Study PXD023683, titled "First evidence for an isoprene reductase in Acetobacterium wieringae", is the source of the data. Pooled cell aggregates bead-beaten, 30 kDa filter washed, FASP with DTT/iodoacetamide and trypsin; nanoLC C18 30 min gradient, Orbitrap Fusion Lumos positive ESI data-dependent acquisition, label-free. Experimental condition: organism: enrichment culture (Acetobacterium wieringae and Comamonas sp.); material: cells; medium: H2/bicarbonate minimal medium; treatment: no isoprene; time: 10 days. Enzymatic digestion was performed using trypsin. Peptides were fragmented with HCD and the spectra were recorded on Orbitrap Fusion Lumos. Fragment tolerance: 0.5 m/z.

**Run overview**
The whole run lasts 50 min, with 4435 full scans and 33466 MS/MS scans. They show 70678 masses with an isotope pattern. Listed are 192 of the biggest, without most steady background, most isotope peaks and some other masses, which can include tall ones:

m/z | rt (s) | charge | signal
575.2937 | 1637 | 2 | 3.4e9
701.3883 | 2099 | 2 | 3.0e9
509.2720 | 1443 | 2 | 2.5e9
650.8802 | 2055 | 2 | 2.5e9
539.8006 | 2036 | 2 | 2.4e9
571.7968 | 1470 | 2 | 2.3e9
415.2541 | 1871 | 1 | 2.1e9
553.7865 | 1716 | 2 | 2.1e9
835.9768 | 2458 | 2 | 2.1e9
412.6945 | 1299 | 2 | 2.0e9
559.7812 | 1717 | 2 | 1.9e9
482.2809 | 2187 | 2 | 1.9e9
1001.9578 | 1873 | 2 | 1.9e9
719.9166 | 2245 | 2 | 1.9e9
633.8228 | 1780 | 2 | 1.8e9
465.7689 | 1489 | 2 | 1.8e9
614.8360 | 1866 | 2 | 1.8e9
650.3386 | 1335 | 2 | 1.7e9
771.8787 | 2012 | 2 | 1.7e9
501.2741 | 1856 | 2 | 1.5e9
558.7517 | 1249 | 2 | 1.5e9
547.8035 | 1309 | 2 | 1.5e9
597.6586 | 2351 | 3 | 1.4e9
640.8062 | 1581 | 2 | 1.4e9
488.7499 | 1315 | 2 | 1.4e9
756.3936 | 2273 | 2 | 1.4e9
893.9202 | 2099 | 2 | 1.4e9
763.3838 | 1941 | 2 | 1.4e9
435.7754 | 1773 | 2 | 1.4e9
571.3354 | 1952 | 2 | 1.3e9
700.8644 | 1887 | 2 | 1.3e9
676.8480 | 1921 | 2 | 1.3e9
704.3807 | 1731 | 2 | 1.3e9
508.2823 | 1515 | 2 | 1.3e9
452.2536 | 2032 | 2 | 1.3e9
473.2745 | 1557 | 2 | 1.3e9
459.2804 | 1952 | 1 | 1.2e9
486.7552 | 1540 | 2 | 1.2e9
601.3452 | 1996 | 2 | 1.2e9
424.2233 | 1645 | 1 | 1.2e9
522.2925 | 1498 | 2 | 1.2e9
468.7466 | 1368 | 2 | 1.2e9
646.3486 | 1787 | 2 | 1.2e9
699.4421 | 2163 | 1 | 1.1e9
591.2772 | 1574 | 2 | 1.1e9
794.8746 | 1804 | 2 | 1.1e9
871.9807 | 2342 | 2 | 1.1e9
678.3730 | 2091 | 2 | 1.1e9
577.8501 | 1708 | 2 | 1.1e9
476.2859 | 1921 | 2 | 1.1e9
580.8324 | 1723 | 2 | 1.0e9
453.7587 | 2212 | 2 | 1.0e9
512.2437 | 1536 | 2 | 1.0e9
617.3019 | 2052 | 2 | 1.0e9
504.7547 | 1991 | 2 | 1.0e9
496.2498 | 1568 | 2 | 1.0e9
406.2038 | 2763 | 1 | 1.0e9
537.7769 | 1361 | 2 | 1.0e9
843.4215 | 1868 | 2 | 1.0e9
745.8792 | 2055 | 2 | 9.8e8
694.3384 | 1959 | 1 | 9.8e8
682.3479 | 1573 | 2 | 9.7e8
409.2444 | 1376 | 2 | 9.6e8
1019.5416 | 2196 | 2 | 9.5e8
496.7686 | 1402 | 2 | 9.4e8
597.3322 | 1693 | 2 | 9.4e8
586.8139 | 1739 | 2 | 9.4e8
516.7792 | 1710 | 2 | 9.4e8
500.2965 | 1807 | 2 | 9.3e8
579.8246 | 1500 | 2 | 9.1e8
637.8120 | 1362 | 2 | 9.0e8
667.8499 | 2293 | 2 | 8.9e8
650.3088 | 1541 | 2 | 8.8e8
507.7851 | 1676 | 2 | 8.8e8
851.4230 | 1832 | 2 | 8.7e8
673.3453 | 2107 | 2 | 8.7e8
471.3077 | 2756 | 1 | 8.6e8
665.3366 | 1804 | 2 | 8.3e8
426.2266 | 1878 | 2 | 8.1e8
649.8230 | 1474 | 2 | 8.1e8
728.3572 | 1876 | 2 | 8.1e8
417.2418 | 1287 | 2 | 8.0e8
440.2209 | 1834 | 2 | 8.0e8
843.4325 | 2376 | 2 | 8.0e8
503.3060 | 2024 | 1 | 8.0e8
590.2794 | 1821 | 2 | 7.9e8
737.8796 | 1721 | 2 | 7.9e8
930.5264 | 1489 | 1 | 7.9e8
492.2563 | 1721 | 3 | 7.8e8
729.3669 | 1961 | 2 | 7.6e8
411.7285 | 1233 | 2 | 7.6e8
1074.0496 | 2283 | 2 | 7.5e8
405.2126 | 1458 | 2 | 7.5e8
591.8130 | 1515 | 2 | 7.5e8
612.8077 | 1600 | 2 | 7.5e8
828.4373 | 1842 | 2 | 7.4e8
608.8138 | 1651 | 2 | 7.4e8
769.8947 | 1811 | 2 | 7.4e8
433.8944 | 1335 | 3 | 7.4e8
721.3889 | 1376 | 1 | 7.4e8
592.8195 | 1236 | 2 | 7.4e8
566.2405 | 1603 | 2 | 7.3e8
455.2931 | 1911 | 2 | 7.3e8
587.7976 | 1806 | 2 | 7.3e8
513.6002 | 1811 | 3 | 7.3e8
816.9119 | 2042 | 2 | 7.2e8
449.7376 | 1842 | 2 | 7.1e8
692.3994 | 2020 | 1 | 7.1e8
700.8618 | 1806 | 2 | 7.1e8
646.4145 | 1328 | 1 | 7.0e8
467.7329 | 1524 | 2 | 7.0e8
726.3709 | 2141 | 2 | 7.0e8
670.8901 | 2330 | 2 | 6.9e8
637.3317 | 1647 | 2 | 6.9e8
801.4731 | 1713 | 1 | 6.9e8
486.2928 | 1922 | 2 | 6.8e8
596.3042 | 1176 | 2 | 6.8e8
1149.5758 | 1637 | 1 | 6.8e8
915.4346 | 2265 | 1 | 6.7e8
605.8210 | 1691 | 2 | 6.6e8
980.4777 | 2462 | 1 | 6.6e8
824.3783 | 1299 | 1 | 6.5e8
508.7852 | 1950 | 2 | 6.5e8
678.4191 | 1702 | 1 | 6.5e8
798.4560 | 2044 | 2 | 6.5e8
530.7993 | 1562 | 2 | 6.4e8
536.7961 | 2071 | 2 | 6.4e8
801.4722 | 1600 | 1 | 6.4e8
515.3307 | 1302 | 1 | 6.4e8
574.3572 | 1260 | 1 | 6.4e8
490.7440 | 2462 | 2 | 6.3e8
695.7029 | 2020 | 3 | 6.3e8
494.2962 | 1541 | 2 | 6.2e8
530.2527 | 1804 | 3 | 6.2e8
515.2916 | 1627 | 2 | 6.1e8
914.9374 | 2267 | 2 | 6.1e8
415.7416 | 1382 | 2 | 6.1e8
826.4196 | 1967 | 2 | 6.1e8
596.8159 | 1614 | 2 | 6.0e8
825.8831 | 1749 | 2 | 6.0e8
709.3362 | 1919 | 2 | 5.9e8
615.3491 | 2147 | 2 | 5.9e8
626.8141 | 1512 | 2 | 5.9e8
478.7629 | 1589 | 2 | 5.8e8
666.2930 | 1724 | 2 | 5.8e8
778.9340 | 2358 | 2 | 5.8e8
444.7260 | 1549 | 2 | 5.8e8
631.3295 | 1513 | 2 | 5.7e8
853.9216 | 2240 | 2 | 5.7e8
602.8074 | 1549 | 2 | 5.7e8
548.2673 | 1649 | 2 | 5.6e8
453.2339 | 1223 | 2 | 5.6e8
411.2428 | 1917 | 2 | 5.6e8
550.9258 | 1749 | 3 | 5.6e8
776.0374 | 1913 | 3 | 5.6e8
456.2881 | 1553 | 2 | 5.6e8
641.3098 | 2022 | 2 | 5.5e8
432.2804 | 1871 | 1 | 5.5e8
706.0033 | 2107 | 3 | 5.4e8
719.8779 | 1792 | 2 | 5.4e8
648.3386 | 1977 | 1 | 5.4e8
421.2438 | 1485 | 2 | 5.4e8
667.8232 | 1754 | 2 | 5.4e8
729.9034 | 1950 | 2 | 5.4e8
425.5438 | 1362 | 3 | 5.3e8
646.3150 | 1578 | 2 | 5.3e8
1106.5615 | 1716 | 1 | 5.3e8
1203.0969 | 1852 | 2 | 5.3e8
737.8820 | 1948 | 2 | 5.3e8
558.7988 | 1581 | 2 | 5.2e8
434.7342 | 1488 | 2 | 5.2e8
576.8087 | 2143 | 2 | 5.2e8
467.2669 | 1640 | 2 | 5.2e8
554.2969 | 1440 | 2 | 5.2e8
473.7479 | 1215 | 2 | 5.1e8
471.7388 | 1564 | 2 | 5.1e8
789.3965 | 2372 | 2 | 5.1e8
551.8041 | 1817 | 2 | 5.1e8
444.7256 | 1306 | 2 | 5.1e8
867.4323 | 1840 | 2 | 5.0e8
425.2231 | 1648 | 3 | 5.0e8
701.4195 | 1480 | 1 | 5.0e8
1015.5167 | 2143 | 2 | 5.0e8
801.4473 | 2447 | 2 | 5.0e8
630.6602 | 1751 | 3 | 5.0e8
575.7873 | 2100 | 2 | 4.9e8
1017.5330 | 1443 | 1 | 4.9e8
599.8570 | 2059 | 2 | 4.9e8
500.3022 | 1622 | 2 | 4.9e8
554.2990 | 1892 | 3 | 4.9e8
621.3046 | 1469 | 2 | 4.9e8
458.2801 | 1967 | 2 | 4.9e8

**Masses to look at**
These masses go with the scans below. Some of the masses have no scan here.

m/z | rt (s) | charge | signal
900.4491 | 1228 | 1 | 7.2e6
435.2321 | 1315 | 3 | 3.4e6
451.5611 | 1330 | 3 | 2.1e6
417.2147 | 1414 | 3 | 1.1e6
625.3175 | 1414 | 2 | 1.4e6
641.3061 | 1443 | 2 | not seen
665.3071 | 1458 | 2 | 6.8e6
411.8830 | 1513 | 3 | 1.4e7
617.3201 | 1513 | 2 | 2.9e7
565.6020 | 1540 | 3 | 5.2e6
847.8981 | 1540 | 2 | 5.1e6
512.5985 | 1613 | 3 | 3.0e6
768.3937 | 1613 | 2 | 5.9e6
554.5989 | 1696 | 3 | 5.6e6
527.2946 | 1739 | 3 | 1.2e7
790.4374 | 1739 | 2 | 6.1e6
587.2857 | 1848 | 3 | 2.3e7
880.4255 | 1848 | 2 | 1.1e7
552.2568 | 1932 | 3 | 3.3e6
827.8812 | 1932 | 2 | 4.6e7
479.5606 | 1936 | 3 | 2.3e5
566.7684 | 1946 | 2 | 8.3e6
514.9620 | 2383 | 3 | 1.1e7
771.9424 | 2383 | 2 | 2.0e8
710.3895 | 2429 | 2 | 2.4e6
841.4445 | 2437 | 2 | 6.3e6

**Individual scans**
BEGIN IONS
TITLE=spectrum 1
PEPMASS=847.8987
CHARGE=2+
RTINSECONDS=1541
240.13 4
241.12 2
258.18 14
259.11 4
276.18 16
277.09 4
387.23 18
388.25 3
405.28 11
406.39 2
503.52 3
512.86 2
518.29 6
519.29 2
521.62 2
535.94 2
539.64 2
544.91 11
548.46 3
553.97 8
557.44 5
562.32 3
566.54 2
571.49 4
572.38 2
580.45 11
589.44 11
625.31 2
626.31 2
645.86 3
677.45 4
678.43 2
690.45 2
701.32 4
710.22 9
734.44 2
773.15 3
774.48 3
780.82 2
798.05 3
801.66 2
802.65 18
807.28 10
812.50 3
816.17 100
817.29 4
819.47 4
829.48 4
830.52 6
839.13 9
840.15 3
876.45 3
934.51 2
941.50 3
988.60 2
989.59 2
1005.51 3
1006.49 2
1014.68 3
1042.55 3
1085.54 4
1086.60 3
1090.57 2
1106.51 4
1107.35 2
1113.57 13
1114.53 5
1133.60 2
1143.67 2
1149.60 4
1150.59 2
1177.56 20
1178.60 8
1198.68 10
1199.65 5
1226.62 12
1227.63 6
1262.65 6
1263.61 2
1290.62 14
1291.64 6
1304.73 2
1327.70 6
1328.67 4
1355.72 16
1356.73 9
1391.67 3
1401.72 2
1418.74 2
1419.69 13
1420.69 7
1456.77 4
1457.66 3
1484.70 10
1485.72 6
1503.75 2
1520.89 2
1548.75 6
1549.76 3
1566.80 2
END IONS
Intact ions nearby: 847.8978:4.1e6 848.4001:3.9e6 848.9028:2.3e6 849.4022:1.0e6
Assigned peaks:
b10: 1177.56
y3-H2O: 387.23
y2: 276.18
y2-H2O: 258.18
b11: 1290.62
b12: 1419.69
b10-H2O++: 580.45
b9-H2O++: 544.91
y5: 589.44
y3: 405.28
y12++ or b12++: 710.22
parent-H2O++: 839.13
b10 iso1: 1178.60
b12 iso1: 1420.69
y4: 518.29
b11 iso1: 1291.64
b13: 1548.75
a11: 1262.65
b9: 1106.51
b2: 277.09
y7: 819.47
a10: 1149.60
b7: 876.45
b8: 1005.51
b13 iso1: 1549.76
y13++: 774.48
a12: 1391.67
y9: 1090.57
y4 iso1: 519.29
y6: 690.45
b9 iso1: 1107.35
y3 iso1: 406.39
b8 iso1: 1006.49
Putative peptide: M[Oxidation]ENTLRDETAIEEK
Reliability: 0.99

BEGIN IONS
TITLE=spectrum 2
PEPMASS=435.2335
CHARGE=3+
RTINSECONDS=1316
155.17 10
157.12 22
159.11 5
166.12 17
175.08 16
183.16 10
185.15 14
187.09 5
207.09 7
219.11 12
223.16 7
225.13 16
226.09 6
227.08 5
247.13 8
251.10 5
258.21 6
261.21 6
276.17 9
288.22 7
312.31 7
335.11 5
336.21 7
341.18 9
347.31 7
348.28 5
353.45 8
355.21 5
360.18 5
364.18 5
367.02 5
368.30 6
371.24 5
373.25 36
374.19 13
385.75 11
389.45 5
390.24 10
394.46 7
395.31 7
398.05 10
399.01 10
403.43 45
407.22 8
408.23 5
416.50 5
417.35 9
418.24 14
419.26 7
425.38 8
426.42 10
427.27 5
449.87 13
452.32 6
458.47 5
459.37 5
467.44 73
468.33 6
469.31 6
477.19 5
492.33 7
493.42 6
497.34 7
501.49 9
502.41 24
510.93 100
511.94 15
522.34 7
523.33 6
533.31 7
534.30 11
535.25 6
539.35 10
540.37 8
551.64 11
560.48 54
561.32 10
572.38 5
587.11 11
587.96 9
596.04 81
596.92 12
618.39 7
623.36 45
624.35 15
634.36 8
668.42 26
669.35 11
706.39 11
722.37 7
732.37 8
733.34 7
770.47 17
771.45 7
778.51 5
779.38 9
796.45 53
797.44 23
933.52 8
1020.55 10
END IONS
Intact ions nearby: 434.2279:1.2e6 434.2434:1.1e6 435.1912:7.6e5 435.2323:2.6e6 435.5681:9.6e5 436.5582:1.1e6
Assigned peaks:
y8++: 510.93
y10++: 596.04
y7++: 467.44
y9++: 560.48
y6: 796.45
y5: 668.42
y6 iso1: 797.44
a2 or y1-H2O: 157.12
y1: 175.08
b2: 185.15
y5 iso1: 669.35
y8: 1020.55
y4: 539.35
y8+++: 341.18
y3: 425.38
y7: 933.52
y4-NH3: 522.34
y2: 288.22
b4: 371.24
Putative peptide: LAVSHQENHIR
Reliability: 0.99

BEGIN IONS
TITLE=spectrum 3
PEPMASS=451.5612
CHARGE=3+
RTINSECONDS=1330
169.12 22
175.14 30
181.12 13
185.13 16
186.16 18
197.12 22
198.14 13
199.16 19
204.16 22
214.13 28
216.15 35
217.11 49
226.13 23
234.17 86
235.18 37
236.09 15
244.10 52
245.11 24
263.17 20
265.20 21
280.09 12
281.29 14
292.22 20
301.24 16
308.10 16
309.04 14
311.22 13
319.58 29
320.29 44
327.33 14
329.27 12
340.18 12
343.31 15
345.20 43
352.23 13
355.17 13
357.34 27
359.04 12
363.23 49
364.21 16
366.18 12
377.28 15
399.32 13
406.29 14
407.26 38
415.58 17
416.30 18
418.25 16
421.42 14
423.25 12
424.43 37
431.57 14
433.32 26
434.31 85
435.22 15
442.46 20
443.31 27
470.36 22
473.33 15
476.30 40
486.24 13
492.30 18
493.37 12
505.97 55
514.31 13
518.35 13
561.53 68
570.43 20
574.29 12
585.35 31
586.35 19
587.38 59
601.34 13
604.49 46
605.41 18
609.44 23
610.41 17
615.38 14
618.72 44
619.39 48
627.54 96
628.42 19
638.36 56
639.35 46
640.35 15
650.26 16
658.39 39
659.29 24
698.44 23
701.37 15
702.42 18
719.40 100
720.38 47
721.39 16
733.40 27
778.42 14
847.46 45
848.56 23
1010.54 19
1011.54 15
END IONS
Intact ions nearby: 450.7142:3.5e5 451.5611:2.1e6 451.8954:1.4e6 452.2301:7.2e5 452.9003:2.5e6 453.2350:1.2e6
Assigned peaks:
y6: 719.40
y10++: 627.54
y2: 234.17
y8++: 505.97
y3: 363.23
y6 iso1: 720.38
y7: 847.46
y4: 476.30
y7++: 424.43
b2: 214.13
y7 iso1: 848.56
b2-NH3: 197.12
y9++: 570.43
y8: 1010.54
a2: 186.16
y3 iso1: 364.21
Putative peptide: VNEYKN[Deamidated]QIESK
Reliability: 0.95
Next best: VNEYKNQ[Deamidated]IESK [0.05]

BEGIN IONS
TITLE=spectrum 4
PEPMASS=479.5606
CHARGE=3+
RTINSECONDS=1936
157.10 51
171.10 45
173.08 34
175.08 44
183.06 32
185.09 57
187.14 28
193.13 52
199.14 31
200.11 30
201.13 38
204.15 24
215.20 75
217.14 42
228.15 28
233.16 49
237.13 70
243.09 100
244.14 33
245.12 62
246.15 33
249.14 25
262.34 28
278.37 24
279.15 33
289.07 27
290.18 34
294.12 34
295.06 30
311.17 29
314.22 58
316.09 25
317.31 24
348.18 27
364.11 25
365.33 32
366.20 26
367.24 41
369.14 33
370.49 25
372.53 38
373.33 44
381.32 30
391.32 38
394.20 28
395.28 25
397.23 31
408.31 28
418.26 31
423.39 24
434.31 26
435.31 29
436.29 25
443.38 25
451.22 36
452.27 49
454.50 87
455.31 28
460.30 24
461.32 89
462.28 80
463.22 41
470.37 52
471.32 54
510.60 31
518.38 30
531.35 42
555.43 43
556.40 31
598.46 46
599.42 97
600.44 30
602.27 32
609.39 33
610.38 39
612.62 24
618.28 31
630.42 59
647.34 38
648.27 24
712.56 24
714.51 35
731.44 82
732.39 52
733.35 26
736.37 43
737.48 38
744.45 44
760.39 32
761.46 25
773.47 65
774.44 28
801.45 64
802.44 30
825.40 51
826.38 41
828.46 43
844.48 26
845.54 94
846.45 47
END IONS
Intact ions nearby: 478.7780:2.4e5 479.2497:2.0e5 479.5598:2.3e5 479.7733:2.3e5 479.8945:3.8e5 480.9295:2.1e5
Assigned peaks: no assignments
Putative peptide: unknown

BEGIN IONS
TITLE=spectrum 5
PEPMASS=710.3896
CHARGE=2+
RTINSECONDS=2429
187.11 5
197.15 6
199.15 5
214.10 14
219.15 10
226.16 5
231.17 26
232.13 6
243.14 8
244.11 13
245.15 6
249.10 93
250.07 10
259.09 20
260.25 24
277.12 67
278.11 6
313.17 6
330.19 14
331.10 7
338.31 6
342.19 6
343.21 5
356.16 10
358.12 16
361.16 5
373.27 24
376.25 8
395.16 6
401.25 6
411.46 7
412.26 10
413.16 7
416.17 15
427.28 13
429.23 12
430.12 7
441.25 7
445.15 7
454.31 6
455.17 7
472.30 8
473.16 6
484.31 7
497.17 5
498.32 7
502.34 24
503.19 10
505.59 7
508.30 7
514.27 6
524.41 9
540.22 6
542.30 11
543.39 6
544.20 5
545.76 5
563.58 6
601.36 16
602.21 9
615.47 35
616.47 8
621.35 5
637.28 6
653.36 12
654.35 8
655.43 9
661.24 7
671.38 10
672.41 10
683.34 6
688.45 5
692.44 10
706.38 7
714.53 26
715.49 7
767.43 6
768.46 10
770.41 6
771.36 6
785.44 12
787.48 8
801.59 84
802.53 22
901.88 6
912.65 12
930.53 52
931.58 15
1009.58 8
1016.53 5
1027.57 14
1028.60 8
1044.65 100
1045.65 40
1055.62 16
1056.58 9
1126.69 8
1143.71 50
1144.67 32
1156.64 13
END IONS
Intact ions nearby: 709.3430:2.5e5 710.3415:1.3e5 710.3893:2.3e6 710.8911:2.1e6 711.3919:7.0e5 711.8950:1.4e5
Assigned peaks:
y9: 1044.65
a2: 249.10
y7: 801.59
b2: 277.12
y8: 930.53
y10: 1143.71
y9 iso1: 1045.65
y5: 615.47
y10 iso1: 1144.67
y6: 714.53
y3: 373.27
y4: 502.34
y2: 260.25
y7 iso1: 802.53
b2-H2O: 259.09
y6++ or b3-H2O: 358.12
b5-H2O: 601.36
y8 iso1: 931.58
y9-NH3: 1027.57
y4 iso1: 503.19
y5 iso1: 616.47
b4-H2O: 472.30
b3: 376.25
b7-H2O: 787.48
y10-NH3: 1126.69
y9-NH3 iso1: 1028.60
y6 iso1: 715.49
b6: 706.38
y4-H2O: 484.31
Putative peptide: EFVNESVLELIK
Reliability: 0.99

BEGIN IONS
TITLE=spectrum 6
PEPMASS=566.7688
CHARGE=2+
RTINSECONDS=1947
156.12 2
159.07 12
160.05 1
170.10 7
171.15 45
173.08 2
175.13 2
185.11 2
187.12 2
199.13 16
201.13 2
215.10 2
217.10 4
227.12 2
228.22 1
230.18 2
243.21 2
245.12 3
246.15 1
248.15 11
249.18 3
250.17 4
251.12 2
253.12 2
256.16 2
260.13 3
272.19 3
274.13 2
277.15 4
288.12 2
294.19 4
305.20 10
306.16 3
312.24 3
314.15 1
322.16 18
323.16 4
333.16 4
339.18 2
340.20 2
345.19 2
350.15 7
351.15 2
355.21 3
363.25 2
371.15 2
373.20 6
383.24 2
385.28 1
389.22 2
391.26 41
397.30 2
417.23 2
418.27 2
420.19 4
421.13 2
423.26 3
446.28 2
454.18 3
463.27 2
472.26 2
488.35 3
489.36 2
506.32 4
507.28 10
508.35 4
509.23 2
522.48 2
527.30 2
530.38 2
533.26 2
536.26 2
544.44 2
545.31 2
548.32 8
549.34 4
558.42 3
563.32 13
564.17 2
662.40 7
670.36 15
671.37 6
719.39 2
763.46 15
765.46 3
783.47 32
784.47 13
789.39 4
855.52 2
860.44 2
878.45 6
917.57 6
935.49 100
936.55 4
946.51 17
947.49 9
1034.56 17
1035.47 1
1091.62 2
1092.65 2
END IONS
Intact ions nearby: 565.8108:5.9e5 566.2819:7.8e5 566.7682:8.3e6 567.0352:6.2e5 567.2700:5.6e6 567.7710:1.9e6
Assigned peaks:
y7: 783.47
a2: 322.16
y8: 946.51
y6: 670.36
y7 iso1: 784.47
y2: 248.15
y5: 507.28
y8 iso1: 947.49
b2: 350.15
y6 iso1: 671.37
y4: 420.19
y5 iso1: 508.35
y7-H2O: 765.46
b2 iso1: 351.15
b3: 463.27
y3: 363.25
Putative peptide: WYLYSGDTK
Reliability: 0.99

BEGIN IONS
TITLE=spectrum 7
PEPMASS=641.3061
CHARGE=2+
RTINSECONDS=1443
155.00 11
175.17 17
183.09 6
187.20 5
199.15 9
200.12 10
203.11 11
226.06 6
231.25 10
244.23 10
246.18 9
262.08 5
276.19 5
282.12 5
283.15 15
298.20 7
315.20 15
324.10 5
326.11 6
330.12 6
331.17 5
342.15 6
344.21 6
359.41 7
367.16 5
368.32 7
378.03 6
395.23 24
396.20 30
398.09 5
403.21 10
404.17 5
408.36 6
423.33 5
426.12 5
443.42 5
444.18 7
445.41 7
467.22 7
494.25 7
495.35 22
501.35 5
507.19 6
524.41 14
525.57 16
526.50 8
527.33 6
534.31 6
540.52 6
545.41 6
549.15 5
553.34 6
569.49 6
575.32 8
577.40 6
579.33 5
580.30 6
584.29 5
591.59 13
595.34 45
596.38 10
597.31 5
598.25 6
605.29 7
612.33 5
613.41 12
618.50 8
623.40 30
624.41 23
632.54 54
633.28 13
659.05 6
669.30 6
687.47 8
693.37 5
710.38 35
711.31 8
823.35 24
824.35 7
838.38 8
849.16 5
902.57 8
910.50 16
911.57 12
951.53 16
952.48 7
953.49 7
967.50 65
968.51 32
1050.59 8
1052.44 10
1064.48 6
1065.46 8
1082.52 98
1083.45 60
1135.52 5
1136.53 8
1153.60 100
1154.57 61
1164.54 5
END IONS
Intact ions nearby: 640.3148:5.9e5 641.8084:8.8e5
Assigned peaks:
y11: 1153.60
y10: 1082.52
y9: 967.50
y11 iso1: 1154.57
y10 iso1: 1083.45
parent-H2O++: 632.54
y5: 595.34
y6: 710.38
y9 iso1: 968.51
y7: 823.35
y3: 395.23
y1: 175.17
y8: 910.50
b3: 315.20
y4: 524.41
y5 iso1: 596.38
y7-H2O++: 403.21
b2: 200.12
y6 iso1: 711.31
b7: 687.47
y10-NH3: 1065.46
y11-NH3: 1136.53
y7 iso1: 824.35
b3-NH3: 298.20
b2-NH3: 183.09
y10-H2O: 1064.48
a4: 344.21
b7-H2O: 669.30
y11-H2O: 1135.52
y6-NH3: 693.37
Putative peptide: KADGSLDAEGYR
Reliability: 0.99

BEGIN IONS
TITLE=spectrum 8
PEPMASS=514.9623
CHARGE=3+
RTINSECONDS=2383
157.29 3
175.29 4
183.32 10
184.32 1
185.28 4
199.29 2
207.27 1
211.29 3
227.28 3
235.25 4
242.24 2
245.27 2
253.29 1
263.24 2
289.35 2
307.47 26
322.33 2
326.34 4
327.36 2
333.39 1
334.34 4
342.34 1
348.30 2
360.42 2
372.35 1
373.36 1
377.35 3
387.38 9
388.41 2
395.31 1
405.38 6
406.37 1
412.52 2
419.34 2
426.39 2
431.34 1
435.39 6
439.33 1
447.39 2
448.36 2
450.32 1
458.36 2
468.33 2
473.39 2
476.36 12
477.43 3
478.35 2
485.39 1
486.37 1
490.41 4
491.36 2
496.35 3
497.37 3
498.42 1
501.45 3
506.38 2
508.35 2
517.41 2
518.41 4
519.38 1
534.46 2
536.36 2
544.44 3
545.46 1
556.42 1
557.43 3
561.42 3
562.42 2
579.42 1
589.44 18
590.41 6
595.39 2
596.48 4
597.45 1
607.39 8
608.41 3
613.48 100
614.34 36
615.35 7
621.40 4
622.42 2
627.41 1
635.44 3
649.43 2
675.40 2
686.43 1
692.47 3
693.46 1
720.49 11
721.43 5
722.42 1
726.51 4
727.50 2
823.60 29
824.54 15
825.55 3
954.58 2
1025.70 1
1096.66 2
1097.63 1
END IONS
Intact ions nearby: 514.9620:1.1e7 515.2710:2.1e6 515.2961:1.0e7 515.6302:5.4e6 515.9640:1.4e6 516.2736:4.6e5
Assigned peaks:
y5: 613.48
y5 iso1: 614.34
y7: 823.60
y5++: 307.47
b6: 589.44
y7 iso1: 824.54
b7: 720.49
y3: 387.38
b6 iso1: 590.41
b7 iso1: 721.43
a5: 490.41
b5: 518.41
y1: 175.29
y5-NH3: 596.48
b2: 185.28
y6: 726.51
a6: 561.42
b3: 348.30
y10: 1096.66
y6 iso1: 727.50
y3 iso1: 388.41
y10 iso1: 1097.63
y5-NH3 iso1: 597.45
b5 iso1: 519.38
Putative peptide: IAYVAAMPIPEVIR
Reliability: 0.99

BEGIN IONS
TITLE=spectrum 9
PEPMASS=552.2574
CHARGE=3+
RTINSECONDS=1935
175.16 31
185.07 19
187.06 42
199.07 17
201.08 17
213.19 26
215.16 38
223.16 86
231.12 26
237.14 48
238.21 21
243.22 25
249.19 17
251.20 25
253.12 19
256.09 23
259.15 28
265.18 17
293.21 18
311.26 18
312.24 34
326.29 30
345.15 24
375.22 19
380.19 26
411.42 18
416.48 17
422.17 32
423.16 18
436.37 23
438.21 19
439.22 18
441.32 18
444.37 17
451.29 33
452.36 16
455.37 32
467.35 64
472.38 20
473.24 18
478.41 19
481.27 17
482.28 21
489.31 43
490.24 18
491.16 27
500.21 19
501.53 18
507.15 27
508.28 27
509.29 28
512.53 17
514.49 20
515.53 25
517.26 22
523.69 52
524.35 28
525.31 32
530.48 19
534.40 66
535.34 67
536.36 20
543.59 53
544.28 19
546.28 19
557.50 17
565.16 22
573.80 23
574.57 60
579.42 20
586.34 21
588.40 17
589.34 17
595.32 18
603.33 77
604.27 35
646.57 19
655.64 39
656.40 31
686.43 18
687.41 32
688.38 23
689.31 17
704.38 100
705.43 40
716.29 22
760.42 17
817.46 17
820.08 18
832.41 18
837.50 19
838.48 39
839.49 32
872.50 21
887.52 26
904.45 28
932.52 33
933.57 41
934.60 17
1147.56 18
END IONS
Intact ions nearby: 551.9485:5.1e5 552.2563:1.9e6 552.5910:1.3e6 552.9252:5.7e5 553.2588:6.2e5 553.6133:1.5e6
Assigned peaks:
y6: 704.38
a2: 223.16
y5: 603.33
b8-H2O++: 467.35
y4: 489.31
y6 iso1: 705.43
b7: 838.48
y5 iso1: 604.27
y1: 175.16
b4: 509.29
y8: 904.45
b4-H2O: 491.16
b3: 380.19
b2: 251.20
y10++: 573.80
y9++: 517.26
y5-NH3: 586.34
y3: 375.22
y4 iso1: 490.24
y7: 817.46
Putative peptide: SYEELESLTNNAER
Reliability: 0.99

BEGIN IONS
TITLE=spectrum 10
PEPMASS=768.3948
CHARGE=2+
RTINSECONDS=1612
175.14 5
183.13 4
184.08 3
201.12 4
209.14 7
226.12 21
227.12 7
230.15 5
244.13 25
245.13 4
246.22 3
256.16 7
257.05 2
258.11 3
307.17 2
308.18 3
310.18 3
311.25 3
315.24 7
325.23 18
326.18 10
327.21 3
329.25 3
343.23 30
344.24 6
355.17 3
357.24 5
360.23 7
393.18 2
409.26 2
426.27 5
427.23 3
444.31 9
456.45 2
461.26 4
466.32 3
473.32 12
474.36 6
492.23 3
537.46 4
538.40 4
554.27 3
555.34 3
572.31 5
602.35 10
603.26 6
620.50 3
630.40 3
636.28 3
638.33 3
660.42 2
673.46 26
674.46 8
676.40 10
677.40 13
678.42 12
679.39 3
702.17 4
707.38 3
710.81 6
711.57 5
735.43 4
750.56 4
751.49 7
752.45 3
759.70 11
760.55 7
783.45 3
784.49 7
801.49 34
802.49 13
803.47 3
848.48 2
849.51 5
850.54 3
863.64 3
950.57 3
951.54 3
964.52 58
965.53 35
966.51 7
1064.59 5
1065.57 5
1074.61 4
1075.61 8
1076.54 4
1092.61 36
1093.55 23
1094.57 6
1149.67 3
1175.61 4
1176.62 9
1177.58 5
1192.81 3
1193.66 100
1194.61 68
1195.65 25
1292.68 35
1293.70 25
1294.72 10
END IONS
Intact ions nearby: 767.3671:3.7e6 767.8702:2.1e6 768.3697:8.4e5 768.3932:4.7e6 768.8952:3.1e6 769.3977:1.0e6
Assigned peaks:
y10: 1193.66
y10 iso1: 1194.61
y8: 964.52
y9: 1092.61
y11: 1292.68
y8 iso1: 965.53
y7: 801.49
b3: 343.23
y6: 673.46
b2: 244.13
y11 iso1: 1293.70
y9 iso1: 1093.55
b2-H2O: 226.12
b3-H2O: 325.23
y7 iso1: 802.49
y4: 473.32
parent-H2O++: 759.70
y5: 602.35
b10: 1176.62
b4: 444.31
y9-NH3: 1075.61
y6 iso1: 674.46
y3: 360.23
y7-NH3: 784.49
a3: 315.24
b10 iso1: 1177.58
b5: 572.31
b4-H2O: 426.27
y1: 175.14
y9-NH3 iso1: 1076.54
y10-H2O: 1175.61
b6: 735.43
y9-H2O: 1074.61
y2: 246.22
b5-NH3: 555.34
y7-H2O: 783.45
a6: 707.38
b5-H2O: 554.27
Putative peptide: DKVTQYQAEINAR
Reliability: 0.99

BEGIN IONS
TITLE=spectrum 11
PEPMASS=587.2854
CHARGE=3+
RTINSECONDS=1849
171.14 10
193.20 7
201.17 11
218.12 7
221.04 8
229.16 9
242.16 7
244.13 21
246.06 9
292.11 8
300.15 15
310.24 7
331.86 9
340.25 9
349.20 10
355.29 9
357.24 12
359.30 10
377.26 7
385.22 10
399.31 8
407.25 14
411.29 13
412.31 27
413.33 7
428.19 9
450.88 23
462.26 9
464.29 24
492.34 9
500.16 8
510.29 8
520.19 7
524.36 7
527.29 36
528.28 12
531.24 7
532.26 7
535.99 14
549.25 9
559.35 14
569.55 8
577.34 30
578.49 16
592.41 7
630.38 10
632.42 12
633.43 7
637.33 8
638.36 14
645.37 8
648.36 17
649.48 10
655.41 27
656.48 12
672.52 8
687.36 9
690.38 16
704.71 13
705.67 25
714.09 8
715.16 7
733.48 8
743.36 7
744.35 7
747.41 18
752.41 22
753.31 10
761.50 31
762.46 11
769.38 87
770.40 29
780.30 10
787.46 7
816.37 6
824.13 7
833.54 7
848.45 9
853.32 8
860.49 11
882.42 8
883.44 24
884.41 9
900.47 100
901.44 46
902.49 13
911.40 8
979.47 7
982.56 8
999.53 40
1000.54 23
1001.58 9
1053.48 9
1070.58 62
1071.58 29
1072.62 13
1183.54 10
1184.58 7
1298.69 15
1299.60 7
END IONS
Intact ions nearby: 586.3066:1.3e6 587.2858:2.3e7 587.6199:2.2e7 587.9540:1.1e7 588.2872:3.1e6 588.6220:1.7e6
Assigned peaks:
y8: 900.47
y7: 769.38
y10: 1070.58
y8 iso1: 901.44
y9: 999.53
y5: 527.29
b7: 761.50
b5: 577.34
y10 iso1: 1071.58
y7 iso1: 770.40
y6: 655.41
y4: 412.31
y8-NH3: 883.44
y8++: 450.88
y9 iso1: 1000.54
y7-NH3: 752.41
b6: 690.38
y12: 1298.69
y10++: 535.99
y6-NH3: 638.36
b5-H2O: 559.35
y5 iso1: 528.28
y6 iso1: 656.48
b8: 860.49
y2-NH3: 201.17
b7 iso1: 762.46
b2: 171.14
y7-NH3 iso1: 753.31
y7++: 385.22
b4: 462.26
y8-NH3 iso1: 884.41
y3: 355.29
y6-H2O: 637.33
y5-NH3: 510.29
y13++: 714.09
y9-NH3: 982.56
a7: 733.48
b7-NH3: 744.35
y15++: 824.13
y2: 218.12
y12 iso1: 1299.60
b7-H2O: 743.36
y11++: 592.41
y4 iso1: 413.33
Putative peptide: LGYQDIAVMNQDGHAK
Reliability: 0.99

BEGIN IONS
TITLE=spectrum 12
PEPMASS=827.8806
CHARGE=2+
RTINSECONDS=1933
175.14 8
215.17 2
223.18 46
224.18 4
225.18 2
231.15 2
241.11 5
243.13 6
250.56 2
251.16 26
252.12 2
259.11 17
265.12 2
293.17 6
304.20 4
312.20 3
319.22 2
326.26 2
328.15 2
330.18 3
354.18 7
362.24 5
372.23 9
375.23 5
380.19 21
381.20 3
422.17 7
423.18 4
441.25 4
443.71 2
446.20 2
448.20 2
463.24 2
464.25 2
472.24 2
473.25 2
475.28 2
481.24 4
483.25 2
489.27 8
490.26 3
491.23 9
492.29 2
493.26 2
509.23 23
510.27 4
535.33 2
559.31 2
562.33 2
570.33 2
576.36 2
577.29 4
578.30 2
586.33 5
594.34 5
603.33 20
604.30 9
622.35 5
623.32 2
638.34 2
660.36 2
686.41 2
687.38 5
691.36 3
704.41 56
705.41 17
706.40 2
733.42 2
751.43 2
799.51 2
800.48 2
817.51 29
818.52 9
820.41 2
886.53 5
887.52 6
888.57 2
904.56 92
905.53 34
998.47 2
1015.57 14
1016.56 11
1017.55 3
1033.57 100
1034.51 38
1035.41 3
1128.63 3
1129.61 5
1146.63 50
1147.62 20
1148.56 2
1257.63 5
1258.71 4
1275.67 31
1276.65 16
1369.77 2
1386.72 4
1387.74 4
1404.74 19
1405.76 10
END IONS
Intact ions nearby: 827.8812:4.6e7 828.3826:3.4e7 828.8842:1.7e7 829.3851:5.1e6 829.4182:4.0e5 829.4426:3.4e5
The same neutral mass as scan 9, at another charge and at about the same time. The peaks in common include scan 9's b4, y1, y3, y4, y5, y6, y7 and y8.
Assigned peaks:
y9: 1033.57
y8: 904.56
y6: 704.41
y10: 1146.63
a2: 223.18
y9 iso1: 1034.51
y8 iso1: 905.53
y11: 1275.67
y7: 817.51
b2: 251.16
b4: 509.23
b3: 380.19
y5: 603.33
y10 iso1: 1147.62
y12: 1404.74
y6 iso1: 705.41
y11 iso1: 1276.65
y9-H2O: 1015.57
y12 iso1: 1405.76
y7 iso1: 818.52
b4-H2O: 491.23
y1: 175.14
y4: 489.27
y8-NH3: 887.52
y6-NH3: 687.38
a5: 594.34
b3-H2O: 362.24
b5: 622.35
y11-H2O: 1257.63
y3: 375.23
y8-H2O: 886.53
y10-NH3: 1129.61
y5-NH3: 586.33
y2: 304.20
y12-NH3: 1387.74
a4: 481.24
b4 iso1: 510.27
y12-H2O: 1386.72
b3 iso1: 381.20
y10-H2O: 1128.63
y4 iso1: 490.26
y7-NH3: 800.48
b5 iso1: 623.32
b6: 751.43
y11++: 638.34
b7-H2O: 820.41
y8-NH3 iso1: 888.57
y7-H2O: 799.51
b4-H2O iso1: 492.29
Putative peptide: SYEELESLTNNAER
Reliability: 0.99

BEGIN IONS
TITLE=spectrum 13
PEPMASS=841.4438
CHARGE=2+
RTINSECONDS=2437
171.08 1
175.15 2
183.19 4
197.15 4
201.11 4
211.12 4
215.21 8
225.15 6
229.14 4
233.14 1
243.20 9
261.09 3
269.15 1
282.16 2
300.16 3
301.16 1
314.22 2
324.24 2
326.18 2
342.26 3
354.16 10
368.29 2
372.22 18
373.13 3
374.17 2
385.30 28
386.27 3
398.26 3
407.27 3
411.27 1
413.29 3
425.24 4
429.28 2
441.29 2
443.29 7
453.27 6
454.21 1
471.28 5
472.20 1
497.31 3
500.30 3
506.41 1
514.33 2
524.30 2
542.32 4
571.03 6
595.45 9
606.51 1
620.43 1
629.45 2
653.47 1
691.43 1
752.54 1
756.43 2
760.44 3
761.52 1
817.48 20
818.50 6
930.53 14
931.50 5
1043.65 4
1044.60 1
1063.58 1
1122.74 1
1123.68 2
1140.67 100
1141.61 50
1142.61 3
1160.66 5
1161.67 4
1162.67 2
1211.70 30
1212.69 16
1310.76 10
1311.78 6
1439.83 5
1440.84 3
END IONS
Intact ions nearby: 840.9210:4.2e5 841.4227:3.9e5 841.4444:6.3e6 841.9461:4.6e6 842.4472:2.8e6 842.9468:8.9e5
Assigned peaks:
y10: 1140.67
y10 iso1: 1141.61
y11: 1211.70
y3: 385.30
y7: 817.48
b3: 372.22
y11 iso1: 1212.69
y8: 930.53
b3-H2O: 354.16
y12: 1310.76
b2: 243.20
a2: 215.21
a4: 443.29
y10++: 571.03
y7 iso1: 818.50
b4-H2O: 453.27
y12 iso1: 1311.78
b2-H2O: 225.15
b4: 471.28
y13: 1439.83
y8 iso1: 931.50
y9: 1043.65
b5: 542.32
y3 iso1: 386.27
y4: 500.30
y13 iso1: 1440.84
b3 iso1: 373.13
y6: 760.44
b5-H2O: 524.30
y1: 175.15
y9 iso1: 1044.60
b4 iso1: 472.20
y6 iso1: 761.52
b4-H2O iso1: 454.21
Putative peptide: ELEVAPIIGMEDPLR
Reliability: 0.99

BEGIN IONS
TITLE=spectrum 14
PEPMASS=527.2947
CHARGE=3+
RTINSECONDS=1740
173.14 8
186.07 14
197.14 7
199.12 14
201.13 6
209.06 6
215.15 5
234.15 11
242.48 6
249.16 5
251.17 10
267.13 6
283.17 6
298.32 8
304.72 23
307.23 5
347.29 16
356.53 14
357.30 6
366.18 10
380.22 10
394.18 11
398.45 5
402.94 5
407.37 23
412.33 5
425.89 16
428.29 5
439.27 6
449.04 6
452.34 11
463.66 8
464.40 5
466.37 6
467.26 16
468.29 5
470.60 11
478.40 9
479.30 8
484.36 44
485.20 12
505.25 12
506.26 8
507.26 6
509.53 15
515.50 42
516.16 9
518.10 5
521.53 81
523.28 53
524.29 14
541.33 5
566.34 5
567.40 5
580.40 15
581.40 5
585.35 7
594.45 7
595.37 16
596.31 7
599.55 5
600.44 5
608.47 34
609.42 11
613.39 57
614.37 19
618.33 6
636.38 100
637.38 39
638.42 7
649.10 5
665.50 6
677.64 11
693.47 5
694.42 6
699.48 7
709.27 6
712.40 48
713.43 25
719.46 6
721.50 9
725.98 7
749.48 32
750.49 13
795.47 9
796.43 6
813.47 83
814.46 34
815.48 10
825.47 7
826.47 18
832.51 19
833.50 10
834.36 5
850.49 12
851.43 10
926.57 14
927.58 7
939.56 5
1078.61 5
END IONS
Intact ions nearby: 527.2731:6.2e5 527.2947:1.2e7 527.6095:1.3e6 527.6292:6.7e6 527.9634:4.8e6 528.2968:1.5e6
Assigned peaks:
b6-H2O: 636.38
y7: 813.47
parent-H2O+++: 521.53
y5: 613.39
b5-H2O: 523.28
y6: 712.40
y4: 484.36
b6-H2O iso1: 637.38
y7 iso1: 814.46
b11-H2O++: 608.47
b7-H2O: 749.48
y6 iso1: 713.43
y7++: 407.37
y5 iso1: 614.37
y5-H2O: 595.37
y4-NH3: 467.26
y3: 347.29
b8-H2O++: 425.89
a2: 199.12
y8: 926.57
b7-H2O iso1: 750.49
y4 iso1: 485.20
b8-H2O: 850.49
y12++: 677.64
y2: 234.15
b4-H2O: 394.18
y7-H2O: 795.47
y8 iso1: 927.58
y13++: 725.98
y4-H2O: 466.37
y6-H2O: 694.42
y5++: 307.23
y4-NH3 iso1: 468.29
b4: 412.33
y11++: 649.10
b5: 541.33
b10-H2O: 1078.61
Putative peptide: EPGKEILTVEHLSK
Reliability: 0.99

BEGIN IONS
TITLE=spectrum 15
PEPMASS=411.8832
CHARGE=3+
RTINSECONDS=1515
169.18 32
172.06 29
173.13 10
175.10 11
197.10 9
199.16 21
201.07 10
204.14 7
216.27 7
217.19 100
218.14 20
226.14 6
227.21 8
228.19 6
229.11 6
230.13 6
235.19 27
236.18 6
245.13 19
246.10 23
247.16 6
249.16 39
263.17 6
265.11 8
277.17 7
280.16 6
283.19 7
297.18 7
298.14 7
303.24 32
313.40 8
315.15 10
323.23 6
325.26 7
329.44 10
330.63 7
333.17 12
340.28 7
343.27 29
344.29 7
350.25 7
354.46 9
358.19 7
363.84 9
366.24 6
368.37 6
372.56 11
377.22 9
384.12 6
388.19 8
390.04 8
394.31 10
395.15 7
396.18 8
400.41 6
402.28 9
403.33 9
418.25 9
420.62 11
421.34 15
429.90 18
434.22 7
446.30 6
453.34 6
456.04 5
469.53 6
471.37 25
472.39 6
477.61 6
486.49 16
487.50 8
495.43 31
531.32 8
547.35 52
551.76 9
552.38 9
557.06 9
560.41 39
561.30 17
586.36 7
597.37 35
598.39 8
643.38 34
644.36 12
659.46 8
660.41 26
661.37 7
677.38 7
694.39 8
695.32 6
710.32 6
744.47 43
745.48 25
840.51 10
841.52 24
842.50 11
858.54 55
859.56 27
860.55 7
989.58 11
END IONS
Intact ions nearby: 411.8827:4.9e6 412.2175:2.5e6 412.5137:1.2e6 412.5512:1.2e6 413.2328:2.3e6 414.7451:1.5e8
Assigned peaks:
a2: 217.19
y8: 858.54
y7: 744.47
y7+++: 249.16
y6: 643.38
y9++: 495.43
y3: 343.27
y8 iso1: 859.56
y4: 471.37
y7 iso1: 745.48
y8-NH3: 841.52
b2: 245.13
y8++: 429.90
y6 iso1: 644.36
y8-NH3 iso1: 842.50
y9: 989.58
y8-H2O: 840.51
y10++: 551.76
y5: 586.36
b3-H2O: 358.19
y4 iso1: 472.39
y4-H2O: 453.34
b8++: 446.30
Putative peptide: MLMNTGDKPVK
Reliability: 0.99

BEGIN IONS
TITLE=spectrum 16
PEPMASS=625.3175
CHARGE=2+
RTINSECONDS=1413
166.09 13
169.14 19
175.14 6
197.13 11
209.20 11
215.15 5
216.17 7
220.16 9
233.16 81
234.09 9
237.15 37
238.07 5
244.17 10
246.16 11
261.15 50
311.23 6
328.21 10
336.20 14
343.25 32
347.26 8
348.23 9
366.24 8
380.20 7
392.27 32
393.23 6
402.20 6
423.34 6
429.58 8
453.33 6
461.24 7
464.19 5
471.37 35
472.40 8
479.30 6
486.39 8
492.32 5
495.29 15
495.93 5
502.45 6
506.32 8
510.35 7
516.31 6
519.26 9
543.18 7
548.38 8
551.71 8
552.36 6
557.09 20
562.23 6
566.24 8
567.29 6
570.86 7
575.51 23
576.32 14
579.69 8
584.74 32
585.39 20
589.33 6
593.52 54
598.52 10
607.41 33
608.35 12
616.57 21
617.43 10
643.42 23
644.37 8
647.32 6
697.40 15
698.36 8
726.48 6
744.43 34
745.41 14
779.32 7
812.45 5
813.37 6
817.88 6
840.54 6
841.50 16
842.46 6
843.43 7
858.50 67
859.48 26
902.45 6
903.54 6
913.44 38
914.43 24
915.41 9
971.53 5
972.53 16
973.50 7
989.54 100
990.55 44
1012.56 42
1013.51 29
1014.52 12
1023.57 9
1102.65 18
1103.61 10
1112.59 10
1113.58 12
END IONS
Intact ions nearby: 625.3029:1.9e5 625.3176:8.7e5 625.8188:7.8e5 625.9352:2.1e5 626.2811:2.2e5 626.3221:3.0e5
Compared with scan 15, this peptide measures about 15.99 Da heavier. The peaks in common include scan 15's y3, y4, y6, y7, y8, y9 and y9++. Shifted by that mass: that scan's b2 to 261.15.
Assigned peaks:
y9: 989.54
a2: 233.16
y8: 858.50
b2: 261.15
y9 iso1: 990.55
y4: 471.37
y7: 744.43
b5: 607.41
y3: 343.25
b3: 392.27
y8 iso1: 859.48
y6: 643.42
parent-H2O++: 616.57
y10: 1102.65
y8-NH3: 841.50
y9-NH3: 972.53
y9++: 495.29
y7 iso1: 745.41
b5 iso1: 608.35
y2: 246.16
y6 iso1: 644.37
y4 iso1: 472.40
b4: 506.32
y9-NH3 iso1: 973.50
b7: 779.32
y8-H2O: 840.54
b6-NH3: 647.32
b3 iso1: 393.23
y8-NH3 iso1: 842.46
b5-H2O: 589.33
y7-H2O: 726.48
y4-H2O: 453.33
y9-H2O: 971.53
Putative peptide: M[Oxidation]LMNTGDKPVK
Reliability: 0.99

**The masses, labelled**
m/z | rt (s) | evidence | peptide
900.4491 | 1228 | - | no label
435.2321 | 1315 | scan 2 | LAVSHQENHIR
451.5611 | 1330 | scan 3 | VNEYKN[Deamidated]QIESK (site uncertain)
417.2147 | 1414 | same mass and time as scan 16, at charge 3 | M[Oxidation]LMNTGDKPVK
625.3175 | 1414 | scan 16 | M[Oxidation]LMNTGDKPVK
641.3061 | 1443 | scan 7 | KADGSLDAEGYR
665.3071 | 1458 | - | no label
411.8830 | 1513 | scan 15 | MLMNTGDKPVK
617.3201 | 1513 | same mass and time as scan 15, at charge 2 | MLMNTGDKPVK
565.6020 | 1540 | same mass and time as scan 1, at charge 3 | M[Oxidation]ENTLRDETAIEEK
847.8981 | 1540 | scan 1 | M[Oxidation]ENTLRDETAIEEK
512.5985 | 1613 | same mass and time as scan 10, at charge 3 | DKVTQYQAEINAR
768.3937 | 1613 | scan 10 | DKVTQYQAEINAR
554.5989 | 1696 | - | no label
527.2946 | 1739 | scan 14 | EPGKEILTVEHLSK
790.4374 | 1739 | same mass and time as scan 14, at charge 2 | EPGKEILTVEHLSK
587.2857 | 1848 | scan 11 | LGYQDIAVMNQDGHAK
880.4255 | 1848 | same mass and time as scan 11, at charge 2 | LGYQDIAVMNQDGHAK
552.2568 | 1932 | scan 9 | SYEELESLTNNAER
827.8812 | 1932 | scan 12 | SYEELESLTNNAER
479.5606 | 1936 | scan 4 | no label
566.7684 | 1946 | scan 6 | WYLYSGDTK
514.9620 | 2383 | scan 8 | IAYVAAMPIPEVIR
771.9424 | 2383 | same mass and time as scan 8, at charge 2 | IAYVAAMPIPEVIR
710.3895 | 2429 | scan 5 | EFVNESVLELIK
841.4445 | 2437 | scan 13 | ELEVAPIIGMEDPLR